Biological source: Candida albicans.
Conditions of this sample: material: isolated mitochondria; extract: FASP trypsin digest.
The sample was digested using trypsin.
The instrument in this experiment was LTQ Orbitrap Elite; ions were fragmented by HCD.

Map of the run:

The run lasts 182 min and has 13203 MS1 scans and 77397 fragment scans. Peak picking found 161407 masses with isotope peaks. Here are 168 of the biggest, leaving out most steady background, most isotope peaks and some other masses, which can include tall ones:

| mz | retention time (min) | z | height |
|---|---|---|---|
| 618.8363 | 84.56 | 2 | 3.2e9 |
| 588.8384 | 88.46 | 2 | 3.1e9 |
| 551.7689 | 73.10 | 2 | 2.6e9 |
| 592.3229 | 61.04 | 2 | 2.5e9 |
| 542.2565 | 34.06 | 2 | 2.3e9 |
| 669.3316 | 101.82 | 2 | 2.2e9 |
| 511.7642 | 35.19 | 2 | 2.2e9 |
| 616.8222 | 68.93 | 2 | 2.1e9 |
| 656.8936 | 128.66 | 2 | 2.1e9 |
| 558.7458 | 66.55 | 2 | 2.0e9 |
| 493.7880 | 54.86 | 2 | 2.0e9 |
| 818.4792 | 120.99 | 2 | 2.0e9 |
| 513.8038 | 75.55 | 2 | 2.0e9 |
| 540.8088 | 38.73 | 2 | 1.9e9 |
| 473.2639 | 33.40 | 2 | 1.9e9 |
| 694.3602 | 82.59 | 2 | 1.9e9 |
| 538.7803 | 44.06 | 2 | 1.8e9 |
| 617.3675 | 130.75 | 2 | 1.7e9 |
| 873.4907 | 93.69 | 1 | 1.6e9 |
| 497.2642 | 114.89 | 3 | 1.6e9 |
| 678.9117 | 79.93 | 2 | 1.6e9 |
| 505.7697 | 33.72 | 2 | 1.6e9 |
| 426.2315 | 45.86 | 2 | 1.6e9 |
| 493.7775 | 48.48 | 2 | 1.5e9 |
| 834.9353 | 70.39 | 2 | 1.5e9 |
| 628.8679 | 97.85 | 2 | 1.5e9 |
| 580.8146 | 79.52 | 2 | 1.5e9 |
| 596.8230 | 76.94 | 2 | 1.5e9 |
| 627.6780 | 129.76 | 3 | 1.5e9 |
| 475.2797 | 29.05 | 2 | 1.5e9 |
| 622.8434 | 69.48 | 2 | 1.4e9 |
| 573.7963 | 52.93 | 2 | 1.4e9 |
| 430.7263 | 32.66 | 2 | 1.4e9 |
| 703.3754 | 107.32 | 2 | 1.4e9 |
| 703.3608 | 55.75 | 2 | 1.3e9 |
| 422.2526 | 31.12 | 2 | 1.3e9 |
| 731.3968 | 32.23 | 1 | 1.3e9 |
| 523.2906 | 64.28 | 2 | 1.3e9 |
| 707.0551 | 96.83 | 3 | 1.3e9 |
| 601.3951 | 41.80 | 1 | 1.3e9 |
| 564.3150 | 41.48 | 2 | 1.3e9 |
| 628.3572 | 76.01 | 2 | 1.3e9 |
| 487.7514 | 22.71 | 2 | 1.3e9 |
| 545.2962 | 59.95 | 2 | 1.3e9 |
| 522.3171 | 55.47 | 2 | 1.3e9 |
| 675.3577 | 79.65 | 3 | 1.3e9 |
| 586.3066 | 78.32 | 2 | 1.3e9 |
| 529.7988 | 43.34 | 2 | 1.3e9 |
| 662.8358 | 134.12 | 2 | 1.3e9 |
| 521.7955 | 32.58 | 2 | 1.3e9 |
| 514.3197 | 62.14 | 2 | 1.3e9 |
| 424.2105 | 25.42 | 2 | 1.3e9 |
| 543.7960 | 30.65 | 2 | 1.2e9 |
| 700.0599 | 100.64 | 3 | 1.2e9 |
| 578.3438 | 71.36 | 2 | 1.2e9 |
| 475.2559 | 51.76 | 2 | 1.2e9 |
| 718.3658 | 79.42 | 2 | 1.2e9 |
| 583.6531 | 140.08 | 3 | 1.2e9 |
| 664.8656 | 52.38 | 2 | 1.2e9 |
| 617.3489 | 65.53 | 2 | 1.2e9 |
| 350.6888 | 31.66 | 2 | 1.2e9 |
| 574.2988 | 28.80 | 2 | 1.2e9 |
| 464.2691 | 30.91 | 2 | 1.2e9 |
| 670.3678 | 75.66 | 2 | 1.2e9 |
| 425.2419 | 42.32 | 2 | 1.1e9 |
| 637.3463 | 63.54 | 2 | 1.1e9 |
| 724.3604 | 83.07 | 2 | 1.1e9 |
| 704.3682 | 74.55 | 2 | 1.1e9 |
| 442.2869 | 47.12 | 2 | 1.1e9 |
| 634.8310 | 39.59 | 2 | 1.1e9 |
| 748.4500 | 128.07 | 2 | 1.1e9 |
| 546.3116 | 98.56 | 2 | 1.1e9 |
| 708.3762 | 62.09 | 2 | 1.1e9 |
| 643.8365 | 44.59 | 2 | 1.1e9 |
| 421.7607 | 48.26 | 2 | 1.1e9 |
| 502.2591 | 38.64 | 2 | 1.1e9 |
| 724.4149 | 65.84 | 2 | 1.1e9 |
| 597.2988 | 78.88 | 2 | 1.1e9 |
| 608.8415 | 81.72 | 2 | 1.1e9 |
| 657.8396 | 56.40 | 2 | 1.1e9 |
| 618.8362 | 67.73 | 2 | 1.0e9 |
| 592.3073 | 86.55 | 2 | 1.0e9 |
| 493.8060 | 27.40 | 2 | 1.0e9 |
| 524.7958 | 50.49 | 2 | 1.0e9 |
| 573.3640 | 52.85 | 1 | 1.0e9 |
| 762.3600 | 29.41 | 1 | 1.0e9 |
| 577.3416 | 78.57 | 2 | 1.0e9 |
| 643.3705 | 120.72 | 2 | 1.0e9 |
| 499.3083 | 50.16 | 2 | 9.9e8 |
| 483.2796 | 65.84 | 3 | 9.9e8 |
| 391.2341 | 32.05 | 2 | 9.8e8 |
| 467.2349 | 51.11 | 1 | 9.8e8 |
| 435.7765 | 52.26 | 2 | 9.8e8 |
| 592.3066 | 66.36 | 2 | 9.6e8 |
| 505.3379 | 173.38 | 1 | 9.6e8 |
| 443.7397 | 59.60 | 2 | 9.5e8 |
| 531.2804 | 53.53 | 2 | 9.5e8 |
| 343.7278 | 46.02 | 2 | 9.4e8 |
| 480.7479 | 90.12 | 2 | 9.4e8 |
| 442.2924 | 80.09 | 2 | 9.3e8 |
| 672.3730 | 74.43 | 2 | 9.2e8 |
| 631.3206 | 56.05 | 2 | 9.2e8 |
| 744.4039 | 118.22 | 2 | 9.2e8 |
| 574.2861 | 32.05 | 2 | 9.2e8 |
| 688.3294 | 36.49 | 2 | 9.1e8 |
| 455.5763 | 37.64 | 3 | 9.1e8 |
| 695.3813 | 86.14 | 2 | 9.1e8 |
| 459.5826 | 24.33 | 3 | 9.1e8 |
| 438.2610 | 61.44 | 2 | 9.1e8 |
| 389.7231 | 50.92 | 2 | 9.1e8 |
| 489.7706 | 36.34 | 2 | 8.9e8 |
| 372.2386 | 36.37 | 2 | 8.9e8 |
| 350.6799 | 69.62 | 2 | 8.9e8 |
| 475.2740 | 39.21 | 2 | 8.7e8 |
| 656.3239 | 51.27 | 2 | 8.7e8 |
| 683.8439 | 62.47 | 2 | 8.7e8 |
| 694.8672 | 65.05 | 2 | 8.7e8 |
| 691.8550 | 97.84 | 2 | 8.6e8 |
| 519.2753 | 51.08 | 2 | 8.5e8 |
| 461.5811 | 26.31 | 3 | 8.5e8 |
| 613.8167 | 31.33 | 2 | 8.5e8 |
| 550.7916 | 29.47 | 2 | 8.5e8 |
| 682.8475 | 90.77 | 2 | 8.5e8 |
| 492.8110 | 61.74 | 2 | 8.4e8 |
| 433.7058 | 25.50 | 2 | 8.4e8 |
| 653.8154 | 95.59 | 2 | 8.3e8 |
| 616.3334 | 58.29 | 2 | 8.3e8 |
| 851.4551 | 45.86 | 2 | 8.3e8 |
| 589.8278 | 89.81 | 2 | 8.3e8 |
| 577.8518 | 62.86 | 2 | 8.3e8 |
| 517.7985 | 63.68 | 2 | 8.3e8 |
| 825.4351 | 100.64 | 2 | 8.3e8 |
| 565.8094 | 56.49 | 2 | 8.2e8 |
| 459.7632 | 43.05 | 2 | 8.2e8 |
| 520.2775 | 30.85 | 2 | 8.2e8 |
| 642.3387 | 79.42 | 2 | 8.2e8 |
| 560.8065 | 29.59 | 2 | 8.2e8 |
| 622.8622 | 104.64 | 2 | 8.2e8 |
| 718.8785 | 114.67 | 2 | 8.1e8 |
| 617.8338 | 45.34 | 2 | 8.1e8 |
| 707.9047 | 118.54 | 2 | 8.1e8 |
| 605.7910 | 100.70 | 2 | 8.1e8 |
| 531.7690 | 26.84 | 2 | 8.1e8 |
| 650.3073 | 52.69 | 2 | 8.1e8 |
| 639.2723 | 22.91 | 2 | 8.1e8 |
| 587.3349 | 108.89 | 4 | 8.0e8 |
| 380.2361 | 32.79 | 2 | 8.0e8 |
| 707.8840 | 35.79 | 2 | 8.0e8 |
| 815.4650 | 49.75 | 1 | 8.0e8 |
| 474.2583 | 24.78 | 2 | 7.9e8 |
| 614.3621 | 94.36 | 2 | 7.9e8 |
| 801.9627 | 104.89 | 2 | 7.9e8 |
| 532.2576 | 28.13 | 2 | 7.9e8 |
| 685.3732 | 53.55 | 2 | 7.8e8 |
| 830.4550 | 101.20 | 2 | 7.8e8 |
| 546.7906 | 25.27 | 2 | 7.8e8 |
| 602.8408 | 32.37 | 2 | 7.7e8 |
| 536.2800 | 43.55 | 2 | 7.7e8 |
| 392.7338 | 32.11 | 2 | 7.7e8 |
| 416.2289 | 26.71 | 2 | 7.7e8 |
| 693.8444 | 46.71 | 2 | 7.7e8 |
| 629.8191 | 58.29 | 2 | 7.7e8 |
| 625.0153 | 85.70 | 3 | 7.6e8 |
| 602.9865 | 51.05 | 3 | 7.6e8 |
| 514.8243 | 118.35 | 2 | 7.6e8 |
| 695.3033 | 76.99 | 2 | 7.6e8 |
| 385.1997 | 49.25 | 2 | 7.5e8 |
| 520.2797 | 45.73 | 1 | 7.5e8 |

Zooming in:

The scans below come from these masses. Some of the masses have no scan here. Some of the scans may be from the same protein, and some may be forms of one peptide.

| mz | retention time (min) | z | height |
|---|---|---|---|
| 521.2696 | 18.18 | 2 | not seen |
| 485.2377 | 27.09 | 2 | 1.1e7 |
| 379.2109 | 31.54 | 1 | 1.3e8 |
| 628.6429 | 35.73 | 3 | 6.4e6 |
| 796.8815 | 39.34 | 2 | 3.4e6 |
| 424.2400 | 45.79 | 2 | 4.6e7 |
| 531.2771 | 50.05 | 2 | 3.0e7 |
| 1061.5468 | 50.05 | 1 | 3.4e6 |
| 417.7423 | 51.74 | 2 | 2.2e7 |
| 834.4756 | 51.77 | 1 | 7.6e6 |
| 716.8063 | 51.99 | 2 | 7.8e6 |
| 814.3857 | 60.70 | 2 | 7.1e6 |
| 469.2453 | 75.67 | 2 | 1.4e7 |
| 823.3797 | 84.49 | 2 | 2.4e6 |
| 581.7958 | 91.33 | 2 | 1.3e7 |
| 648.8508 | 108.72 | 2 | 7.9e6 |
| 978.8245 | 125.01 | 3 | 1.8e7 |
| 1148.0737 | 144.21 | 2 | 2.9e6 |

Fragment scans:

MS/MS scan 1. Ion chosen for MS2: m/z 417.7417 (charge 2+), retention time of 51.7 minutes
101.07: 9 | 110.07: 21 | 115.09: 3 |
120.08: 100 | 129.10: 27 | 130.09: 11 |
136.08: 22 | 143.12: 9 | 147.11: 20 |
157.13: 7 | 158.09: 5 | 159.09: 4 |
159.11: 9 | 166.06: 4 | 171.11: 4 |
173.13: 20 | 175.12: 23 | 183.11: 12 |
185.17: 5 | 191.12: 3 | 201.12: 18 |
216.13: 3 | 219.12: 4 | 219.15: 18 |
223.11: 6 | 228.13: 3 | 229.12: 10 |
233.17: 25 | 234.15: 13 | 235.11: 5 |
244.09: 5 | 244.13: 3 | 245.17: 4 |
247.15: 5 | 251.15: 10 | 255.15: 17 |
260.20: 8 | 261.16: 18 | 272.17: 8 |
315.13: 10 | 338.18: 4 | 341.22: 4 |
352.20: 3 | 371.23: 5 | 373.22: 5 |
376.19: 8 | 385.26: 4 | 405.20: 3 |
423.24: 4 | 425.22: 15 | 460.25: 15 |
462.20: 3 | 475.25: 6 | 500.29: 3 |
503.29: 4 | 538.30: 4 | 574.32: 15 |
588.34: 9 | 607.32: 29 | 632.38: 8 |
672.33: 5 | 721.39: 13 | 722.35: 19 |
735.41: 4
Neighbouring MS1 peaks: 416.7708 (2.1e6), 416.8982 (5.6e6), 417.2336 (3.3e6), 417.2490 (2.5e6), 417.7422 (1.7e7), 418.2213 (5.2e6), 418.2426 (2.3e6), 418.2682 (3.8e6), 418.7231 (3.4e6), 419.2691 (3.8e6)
Peptide: VFLVDNK (0.95)
Ion assignments: 147.11 [y1], 261.16 [y2], 376.19 [y3], 475.25 [y4], 588.34 [y5], 735.41 [y6], 247.15 [b2], 574.32 [b5], 129.10 [y1-H2O], 130.09 [y1-NH3], 244.13 [y2-NH3], 219.15 [a2], 120.08 [immonium F]
Probable second peptide in the scan: LDFSTPR, charge 2, m/z 418.22; its peaks: 175.12 [y1], 229.12 [b2], 272.17 [y2], 373.22 [y3], 460.25 [y4], 607.32 [y5], 722.35 [y6]

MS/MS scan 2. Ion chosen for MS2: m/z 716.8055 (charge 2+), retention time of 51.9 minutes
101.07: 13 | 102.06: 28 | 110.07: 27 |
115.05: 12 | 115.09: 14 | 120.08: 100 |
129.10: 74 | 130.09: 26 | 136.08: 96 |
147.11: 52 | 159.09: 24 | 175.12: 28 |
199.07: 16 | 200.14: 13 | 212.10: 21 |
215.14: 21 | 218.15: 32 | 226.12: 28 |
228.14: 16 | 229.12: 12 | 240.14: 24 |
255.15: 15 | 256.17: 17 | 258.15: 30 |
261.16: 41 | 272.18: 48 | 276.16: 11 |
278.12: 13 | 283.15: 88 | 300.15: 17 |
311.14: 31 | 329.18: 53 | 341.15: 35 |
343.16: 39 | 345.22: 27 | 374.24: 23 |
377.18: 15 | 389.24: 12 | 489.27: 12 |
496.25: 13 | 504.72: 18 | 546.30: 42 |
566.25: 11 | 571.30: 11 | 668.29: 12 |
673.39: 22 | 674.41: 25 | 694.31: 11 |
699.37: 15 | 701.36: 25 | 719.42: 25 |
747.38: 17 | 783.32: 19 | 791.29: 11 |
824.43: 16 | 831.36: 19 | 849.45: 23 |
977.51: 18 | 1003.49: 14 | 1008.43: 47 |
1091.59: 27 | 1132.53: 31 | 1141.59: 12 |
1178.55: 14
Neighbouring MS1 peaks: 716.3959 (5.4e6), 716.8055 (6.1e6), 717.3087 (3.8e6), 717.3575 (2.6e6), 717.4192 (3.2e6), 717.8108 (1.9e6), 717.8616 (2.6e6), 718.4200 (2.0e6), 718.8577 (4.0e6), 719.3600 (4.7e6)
Peptide: FYNPQDGDYDAK (0.99)
Ion assignments: 147.11 [y1], 218.15 [y2], 496.25 [y4], 668.29 [y6], 783.32 [y7], 1008.43 [y9], 504.72 [y9^2+], 311.14 [b2], 129.10 [y1-H2O], 130.09 [y1-NH3], 283.15 [a2], 341.15 [internal-PQD], 101.07 [immonium Q], 120.08 [immonium F], 136.08 [immonium Y]
Probable second peptide in the scan: WIESTNPQVSDR, charge 2, m/z 716.35; its peaks: 175.12 [y1], 377.18 [y3], 701.36 [y6], 1003.49 [y9], 1132.53 [y10]

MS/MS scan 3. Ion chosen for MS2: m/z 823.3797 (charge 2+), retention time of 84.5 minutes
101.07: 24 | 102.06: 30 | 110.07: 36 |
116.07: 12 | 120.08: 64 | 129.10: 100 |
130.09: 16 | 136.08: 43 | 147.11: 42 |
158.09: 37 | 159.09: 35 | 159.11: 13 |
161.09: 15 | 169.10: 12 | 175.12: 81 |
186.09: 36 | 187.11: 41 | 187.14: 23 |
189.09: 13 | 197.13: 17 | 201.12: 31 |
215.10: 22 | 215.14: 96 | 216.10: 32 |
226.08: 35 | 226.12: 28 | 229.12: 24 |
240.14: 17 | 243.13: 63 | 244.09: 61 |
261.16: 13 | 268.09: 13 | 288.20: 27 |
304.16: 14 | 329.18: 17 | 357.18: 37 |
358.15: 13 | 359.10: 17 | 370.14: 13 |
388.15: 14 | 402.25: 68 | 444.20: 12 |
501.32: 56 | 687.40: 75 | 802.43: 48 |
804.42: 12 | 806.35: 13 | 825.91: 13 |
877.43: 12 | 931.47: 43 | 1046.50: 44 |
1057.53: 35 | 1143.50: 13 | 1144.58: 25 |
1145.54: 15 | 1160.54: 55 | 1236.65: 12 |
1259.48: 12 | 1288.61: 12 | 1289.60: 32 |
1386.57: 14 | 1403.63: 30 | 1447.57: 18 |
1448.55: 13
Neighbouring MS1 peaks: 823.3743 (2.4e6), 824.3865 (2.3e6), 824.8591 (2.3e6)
Peptide: LENENDEDWVNLR (0.99)
Ion assignments: 175.12 [y1], 288.20 [y2], 402.25 [y3], 501.32 [y4], 687.40 [y5], 802.43 [y6], 931.47 [y7], 1046.50 [y8], 1160.54 [y9], 1403.63 [y11], 243.13 [b2], 357.18 [b3], 158.09 [y1-NH3], 215.14 [a2], 329.18 [a3], 216.10 [internal-EN-CO], 226.08 [internal-EN-H2O], 244.09 [internal-EN], 102.06 [immonium E], 159.09 [immonium W]

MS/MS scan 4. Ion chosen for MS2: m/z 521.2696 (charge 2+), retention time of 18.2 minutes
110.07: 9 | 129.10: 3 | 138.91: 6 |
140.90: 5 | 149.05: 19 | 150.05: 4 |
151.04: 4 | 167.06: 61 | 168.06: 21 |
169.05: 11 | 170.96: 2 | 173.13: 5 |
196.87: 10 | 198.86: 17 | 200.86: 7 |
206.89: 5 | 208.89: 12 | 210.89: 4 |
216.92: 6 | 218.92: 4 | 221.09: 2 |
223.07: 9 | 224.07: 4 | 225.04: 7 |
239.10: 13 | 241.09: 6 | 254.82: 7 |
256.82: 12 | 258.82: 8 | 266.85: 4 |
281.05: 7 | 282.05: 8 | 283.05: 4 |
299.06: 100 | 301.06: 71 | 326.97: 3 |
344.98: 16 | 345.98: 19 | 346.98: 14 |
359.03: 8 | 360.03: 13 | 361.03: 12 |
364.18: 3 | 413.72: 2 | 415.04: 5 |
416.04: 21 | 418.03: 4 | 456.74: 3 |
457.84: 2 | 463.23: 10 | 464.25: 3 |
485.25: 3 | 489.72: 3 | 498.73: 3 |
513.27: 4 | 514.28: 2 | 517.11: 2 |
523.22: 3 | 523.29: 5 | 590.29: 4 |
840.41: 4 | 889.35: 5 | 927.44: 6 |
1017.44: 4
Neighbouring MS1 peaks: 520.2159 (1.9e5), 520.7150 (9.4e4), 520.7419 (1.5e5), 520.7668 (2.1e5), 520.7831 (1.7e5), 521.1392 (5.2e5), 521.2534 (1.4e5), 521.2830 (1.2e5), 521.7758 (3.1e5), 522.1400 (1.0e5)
Peptide: ISSTTSTSTR selected as M+1 (0.50)
Ion assignments: 464.25 [y4], 840.41 [y8], 927.44 [y9], 173.13 [a2]

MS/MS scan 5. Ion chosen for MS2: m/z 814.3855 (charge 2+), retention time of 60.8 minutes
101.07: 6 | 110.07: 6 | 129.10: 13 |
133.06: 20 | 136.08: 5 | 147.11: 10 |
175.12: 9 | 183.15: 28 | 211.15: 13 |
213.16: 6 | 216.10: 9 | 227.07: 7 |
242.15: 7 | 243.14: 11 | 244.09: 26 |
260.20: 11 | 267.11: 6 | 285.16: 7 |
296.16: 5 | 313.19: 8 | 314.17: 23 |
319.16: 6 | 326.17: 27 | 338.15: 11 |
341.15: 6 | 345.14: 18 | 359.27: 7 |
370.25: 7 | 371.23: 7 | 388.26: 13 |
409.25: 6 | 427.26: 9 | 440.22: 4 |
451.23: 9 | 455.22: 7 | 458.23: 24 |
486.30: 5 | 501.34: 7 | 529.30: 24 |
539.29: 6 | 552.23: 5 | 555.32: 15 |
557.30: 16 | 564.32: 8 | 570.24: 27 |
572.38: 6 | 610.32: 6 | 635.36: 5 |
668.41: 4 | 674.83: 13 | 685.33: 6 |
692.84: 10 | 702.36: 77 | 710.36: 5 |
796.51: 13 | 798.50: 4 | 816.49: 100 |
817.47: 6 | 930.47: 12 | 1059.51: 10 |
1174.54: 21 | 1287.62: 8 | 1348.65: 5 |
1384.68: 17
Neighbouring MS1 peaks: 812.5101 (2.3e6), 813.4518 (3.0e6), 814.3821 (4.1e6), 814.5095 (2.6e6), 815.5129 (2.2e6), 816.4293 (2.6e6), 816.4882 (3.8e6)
Peptide: DQPLDEDIPTNNTR (0.99)
Ion assignments: 175.12 [y1], 702.36 [y6], 930.47 [y8], 1059.51 [y9], 1174.54 [y10], 1287.62 [y11], 1384.68 [y12], 692.84 [y12^2+], 244.09 [b2], 341.15 [b3], 685.33 [y6-NH3], 227.07 [b2-NH3], 552.23 [b5-NH3], 216.10 [a2], 326.17 [internal-PLD], 570.24 [internal-PLDED], 101.07 [immonium Q]

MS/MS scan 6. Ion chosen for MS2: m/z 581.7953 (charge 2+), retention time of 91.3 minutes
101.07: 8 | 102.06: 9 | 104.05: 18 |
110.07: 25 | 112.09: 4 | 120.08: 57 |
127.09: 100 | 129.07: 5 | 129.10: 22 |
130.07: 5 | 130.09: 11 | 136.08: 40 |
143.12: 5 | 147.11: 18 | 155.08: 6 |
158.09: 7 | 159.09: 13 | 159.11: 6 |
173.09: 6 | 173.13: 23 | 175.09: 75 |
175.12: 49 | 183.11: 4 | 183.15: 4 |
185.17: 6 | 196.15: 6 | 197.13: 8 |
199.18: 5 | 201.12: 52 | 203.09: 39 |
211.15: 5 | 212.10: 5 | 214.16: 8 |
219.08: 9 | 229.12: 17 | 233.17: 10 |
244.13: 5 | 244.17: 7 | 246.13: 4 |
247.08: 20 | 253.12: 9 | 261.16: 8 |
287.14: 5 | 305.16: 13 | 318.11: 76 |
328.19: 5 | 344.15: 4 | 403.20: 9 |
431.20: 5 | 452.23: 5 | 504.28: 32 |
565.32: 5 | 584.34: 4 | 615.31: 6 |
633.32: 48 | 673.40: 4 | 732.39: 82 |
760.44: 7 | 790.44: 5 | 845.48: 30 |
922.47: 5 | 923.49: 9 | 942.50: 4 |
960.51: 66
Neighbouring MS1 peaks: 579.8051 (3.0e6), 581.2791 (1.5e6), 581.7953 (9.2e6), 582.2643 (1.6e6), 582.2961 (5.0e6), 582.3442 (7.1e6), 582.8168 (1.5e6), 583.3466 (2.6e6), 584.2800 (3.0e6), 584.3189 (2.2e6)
Peptide: AMDIVESLER (0.99)
Ion assignments: 175.12 [y1], 504.28 [y4], 633.32 [y5], 732.39 [y6], 845.48 [y7], 960.51 [y8], 203.09 [b2], 318.11 [b3], 431.20 [b4], 158.09 [y1-NH3], 287.14 [y2-NH3], 615.31 [y5-H2O], 942.50 [y8-H2O], 175.09 [a2], 403.20 [a4], 173.13 [internal-SL-CO], 183.11 [internal-SL-H2O], 201.12 [internal-SL], 219.08 [internal-MD-CO], 229.12 [internal-DI], 247.08 [internal-MD], 328.19 [internal-DIV], 102.06 [immonium E], 104.05 [immonium M], 112.09 [immonium R-NH3]

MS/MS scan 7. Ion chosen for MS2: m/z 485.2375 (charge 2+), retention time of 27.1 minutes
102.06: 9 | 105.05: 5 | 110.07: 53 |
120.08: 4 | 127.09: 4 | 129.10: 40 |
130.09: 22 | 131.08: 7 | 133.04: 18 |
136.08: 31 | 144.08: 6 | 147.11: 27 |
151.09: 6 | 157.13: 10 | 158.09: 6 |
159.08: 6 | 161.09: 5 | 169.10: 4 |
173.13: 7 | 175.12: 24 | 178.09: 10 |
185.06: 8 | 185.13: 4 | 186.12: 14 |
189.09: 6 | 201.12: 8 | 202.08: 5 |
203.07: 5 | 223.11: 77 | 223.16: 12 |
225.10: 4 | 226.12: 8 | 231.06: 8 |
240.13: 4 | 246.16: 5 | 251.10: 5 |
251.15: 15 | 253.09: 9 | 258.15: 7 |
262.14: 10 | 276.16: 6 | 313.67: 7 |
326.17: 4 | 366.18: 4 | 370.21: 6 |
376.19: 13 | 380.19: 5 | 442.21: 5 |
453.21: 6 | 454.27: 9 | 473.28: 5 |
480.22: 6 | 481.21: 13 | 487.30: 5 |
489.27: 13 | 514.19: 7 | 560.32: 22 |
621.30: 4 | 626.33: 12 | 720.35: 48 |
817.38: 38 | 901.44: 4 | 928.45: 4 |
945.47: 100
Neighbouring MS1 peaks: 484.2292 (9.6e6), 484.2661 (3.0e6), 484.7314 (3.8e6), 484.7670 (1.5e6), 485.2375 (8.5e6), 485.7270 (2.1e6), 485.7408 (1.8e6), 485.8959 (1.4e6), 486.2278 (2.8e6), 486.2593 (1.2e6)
Peptide: DDLHINDK (0.99)
Ion assignments: 147.11 [y1], 262.14 [y2], 376.19 [y3], 489.27 [y4], 626.33 [y5], 313.67 [y5^2+], 370.21 [y6^2+], 231.06 [b2], 481.21 [b4], 129.10 [y1-H2O], 130.09 [y1-NH3], 203.07 [a2], 453.21 [a4], 366.18 [internal-DLH], 480.22 [internal-HIND], 110.07 [immonium H]

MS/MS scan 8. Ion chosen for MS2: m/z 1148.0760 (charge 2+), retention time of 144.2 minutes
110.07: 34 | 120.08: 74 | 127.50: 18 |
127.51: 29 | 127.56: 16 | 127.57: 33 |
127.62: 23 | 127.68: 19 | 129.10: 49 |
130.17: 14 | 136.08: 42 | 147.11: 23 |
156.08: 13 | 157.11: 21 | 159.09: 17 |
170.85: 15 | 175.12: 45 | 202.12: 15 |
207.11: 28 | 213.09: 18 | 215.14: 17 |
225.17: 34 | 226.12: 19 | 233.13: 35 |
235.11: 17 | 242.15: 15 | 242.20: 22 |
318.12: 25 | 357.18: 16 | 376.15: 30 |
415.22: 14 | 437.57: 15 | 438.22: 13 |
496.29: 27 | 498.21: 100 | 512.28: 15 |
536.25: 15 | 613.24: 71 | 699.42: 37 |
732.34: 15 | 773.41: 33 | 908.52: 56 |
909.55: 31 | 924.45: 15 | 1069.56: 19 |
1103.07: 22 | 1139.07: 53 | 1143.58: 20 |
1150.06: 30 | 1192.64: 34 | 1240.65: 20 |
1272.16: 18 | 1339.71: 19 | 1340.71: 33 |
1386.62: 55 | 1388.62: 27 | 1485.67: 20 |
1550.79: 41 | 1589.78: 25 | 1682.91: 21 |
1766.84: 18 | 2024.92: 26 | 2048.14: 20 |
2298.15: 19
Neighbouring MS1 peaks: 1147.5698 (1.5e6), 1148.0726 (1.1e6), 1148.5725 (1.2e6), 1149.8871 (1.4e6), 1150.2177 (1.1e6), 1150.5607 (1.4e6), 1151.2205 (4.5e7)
Peptide: RLPELIADAFQAQLDDYC(+57.02)R selected as M+1 (0.90)
Ion assignments: 175.12 [y1], 498.21 [y3], 613.24 [y4], 1386.62 [y11], 496.29 [b4], 908.52 [b8], 157.11 [y1-H2O], 318.12 [y2-NH3], 242.20 [a2], 357.18 [internal-QLD], 120.08 [immonium F], 136.08 [immonium Y]

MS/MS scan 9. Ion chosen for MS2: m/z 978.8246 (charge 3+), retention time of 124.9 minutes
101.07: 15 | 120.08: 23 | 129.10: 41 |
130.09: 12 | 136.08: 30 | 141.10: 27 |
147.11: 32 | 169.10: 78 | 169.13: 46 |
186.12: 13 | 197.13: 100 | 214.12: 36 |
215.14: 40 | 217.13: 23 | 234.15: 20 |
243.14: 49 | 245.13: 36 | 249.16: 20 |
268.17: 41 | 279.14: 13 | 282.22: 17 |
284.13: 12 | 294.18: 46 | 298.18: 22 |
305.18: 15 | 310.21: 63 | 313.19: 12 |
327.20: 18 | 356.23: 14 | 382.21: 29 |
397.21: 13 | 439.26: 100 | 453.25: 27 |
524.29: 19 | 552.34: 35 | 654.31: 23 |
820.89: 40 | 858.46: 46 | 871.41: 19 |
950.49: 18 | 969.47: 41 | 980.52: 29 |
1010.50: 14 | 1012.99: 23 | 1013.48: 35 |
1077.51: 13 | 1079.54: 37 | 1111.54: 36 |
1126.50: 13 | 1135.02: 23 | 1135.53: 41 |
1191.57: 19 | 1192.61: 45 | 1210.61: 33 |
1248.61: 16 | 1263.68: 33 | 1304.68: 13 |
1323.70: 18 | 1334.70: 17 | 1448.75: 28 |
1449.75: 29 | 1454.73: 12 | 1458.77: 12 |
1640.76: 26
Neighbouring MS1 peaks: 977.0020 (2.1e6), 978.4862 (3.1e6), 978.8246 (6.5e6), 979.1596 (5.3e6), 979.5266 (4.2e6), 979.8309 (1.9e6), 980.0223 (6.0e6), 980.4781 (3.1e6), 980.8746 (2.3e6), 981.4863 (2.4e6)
Peptide: unknown

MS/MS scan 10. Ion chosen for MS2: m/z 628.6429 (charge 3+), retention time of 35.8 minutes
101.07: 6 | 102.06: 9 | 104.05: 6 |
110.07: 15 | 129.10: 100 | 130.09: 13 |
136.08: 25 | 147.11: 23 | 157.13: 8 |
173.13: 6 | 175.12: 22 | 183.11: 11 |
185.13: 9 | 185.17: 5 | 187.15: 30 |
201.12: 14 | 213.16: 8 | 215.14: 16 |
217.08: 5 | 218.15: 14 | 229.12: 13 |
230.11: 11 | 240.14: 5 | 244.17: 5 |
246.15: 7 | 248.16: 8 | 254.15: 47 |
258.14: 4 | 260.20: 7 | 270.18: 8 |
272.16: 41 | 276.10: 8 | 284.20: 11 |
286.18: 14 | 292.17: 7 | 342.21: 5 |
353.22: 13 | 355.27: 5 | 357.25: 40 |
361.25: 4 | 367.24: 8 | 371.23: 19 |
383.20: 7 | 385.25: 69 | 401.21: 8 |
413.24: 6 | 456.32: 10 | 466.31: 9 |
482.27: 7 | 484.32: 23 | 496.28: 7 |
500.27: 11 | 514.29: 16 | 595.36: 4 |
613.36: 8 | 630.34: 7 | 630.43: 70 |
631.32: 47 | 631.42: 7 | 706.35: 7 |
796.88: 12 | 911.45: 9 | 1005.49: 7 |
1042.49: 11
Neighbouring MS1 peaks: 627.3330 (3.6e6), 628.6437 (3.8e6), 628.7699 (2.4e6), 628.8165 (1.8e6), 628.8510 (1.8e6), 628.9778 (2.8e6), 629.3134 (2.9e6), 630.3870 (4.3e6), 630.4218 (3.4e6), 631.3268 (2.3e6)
Peptide: YKSENEKGEIMEVEAK (0.90)
Ion assignments: 147.11 [y1], 218.15 [y2], 706.35 [y6], 1005.49 [y9], 796.88 [y14^2+], 292.17 [b2], 129.10 [y1-H2O], 130.09 [y1-NH3], 201.12 [y2-NH3], 102.06 [immonium E], 104.05 [immonium M], 136.08 [immonium Y]

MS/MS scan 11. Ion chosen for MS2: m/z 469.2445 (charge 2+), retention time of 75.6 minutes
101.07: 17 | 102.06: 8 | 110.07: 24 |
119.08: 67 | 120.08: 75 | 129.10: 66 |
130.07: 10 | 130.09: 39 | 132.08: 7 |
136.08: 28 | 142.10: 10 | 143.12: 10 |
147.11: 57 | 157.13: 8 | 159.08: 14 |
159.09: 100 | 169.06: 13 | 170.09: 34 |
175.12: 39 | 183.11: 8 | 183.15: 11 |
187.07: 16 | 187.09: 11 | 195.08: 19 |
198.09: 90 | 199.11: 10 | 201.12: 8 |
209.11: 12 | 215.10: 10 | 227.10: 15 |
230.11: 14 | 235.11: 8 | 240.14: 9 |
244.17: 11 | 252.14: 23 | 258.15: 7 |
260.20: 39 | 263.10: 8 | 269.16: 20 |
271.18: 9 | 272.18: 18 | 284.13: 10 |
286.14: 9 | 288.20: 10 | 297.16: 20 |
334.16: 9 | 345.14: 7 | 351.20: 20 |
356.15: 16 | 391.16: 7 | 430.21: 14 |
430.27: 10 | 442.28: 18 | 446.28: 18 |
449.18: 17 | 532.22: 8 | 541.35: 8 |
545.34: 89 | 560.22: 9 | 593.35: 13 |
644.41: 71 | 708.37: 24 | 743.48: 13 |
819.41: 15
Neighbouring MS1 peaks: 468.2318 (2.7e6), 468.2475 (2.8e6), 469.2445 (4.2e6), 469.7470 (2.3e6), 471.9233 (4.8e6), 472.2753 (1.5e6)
Peptide: TQDFWLK (0.99)
Ion assignments: 147.11 [y1], 260.20 [y2], 446.28 [y3], 593.35 [y4], 708.37 [y5], 230.11 [b2], 345.14 [b3], 129.10 [y1-H2O], 130.09 [y1-NH3], 819.41 [y6-NH3], 391.16 [internal-QDF], 449.18 [internal-DFW], 101.07 [immonium Q], 120.08 [immonium F], 159.09 [immonium W]

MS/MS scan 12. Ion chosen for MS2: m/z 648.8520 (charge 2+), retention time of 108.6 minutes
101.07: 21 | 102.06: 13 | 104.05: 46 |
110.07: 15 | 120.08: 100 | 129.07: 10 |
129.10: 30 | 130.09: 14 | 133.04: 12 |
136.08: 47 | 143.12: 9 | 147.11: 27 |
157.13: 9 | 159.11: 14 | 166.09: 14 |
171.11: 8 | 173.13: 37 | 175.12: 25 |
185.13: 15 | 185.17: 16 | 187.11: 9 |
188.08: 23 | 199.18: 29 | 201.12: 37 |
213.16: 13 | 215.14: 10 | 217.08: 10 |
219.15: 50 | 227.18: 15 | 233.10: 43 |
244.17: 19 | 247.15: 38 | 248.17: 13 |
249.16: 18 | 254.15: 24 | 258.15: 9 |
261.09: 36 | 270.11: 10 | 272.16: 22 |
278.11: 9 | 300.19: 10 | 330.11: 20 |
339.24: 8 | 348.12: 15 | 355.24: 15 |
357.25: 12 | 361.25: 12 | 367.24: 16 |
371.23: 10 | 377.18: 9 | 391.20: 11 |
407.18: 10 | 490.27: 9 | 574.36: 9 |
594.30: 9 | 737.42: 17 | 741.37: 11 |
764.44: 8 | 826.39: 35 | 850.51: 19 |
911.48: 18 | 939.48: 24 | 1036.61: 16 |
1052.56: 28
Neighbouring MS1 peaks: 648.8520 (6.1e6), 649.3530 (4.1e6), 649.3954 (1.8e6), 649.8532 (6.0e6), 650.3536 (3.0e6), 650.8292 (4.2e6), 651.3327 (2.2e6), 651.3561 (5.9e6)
Peptide: MESVLYNVLTK (0.99)
Ion assignments: 147.11 [y1], 248.17 [y2], 361.25 [y3], 574.36 [y5], 737.42 [y6], 850.51 [y7], 1036.61 [y9], 261.09 [b2], 348.12 [b3], 129.10 [y1-H2O], 130.09 [y1-NH3], 330.11 [b3-H2O], 233.10 [a2], 300.19 [internal-SVL], 377.18 [internal-YNV], 391.20 [internal-LYN], 490.27 [internal-VLYN], 102.06 [immonium E], 104.05 [immonium M], 136.08 [immonium Y]

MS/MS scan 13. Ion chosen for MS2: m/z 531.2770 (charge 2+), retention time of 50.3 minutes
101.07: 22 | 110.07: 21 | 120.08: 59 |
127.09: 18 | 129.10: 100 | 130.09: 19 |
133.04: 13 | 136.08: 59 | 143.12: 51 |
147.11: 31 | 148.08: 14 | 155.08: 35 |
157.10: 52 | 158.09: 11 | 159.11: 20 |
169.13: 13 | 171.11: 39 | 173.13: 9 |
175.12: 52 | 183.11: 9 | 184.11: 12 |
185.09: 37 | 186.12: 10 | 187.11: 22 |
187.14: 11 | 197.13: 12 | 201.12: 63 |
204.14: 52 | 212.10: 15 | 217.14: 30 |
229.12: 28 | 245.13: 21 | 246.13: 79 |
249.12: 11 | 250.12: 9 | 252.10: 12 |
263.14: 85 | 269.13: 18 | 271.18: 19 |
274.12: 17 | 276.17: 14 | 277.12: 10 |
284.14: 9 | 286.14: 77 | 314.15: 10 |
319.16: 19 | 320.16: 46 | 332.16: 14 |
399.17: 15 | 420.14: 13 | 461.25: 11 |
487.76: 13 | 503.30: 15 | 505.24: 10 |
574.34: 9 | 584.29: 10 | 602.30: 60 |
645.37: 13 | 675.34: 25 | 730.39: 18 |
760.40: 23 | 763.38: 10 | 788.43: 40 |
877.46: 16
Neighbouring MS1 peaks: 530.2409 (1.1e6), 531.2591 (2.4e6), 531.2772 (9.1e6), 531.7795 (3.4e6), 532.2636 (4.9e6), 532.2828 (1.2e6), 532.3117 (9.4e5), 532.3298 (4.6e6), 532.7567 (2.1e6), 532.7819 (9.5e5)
Peptide: C(+57.02)IIGDVQTR (0.90)
Ion assignments: 175.12 [y1], 503.30 [y4], 675.34 [y6], 788.43 [y7], 274.12 [b2], 158.09 [y1-NH3], 133.04 [a1], 246.13 [a2], 101.07 [immonium Q]

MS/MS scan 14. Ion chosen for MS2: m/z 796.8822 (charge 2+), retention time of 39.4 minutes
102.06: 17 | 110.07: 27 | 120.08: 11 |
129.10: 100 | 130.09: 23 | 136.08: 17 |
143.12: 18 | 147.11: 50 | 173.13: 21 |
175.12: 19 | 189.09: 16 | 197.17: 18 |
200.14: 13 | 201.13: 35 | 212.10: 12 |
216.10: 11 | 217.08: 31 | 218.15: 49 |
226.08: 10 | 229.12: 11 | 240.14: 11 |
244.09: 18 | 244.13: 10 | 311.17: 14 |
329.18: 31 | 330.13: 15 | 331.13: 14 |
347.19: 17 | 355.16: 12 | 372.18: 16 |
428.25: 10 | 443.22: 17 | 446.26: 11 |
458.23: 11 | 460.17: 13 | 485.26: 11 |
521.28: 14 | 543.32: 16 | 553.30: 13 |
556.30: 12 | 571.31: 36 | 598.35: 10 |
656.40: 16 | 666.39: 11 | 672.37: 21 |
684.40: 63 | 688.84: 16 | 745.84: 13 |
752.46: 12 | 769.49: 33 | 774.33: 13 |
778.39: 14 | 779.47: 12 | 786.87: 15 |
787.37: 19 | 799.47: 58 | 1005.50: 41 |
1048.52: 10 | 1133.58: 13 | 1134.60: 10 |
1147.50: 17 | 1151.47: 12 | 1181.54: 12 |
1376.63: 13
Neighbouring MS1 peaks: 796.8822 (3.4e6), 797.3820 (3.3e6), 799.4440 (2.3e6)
Against scan 10, the neutral mass is about 291.16 Da lighter. Recurring here: that scan's y1, y2 and y9.
Peptide: SENEKGEIMEVEAK (0.99)
Ion assignments: 147.11 [y1], 218.15 [y2], 347.19 [y3], 446.26 [y4], 1005.50 [y9], 1133.58 [y10], 688.84 [y12^2+], 217.08 [b2], 331.13 [b3], 460.17 [b4], 774.33 [b7], 1147.50 [b10], 129.10 [y1-H2O], 130.09 [y1-NH3], 200.14 [y2-H2O], 201.13 [y2-NH3], 329.18 [y3-H2O], 428.25 [y4-H2O], 189.09 [a2], 102.06 [immonium E]

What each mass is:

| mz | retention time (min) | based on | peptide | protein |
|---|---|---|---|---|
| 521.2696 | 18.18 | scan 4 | ISSTTSTSTR selected as M+1 (uncertain) | SEC1, if the peptide is right |
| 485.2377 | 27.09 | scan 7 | DDLHINDK | SEC1 |
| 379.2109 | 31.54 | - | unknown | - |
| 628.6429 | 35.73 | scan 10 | YKSENEKGEIMEVEAK | SEC1 |
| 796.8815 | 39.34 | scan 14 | SENEKGEIMEVEAK | SEC1 |
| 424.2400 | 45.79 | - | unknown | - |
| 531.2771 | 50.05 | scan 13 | C(+57.02)IIGDVQTR | SEC1 |
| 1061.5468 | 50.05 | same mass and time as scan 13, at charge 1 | C(+57.02)IIGDVQTR | SEC1 |
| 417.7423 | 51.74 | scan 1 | VFLVDNK | SEC1 |
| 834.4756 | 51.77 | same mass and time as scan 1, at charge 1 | VFLVDNK | SEC1 |
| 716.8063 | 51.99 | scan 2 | FYNPQDGDYDAK | SEC1 |
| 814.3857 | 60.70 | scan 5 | DQPLDEDIPTNNTR | SEC1 |
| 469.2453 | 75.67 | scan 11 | TQDFWLK | SEC1 |
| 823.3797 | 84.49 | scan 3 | LENENDEDWVNLR | SEC1 |
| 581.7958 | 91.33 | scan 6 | AMDIVESLER | SEC1 |
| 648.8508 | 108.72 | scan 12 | MESVLYNVLTK | SEC1 |
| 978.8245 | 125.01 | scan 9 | unknown | - |
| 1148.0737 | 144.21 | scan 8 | RLPELIADAFQAQLDDYC(+57.02)R selected as M+1 | SEC1 |

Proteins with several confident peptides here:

- Scans 1, 2, 3, 5, 6, 7, 8, 10, 11, 12, 13 and 14: 12 peptides of Sec1p (SEC1, Q5AH58). These scans cover residues 40-50, 88-96, 113-119, 149-155, 198-228, 269-278, 284-312, 422-429 and 535-548 of its 779 residues. Scan 4 may belong here too.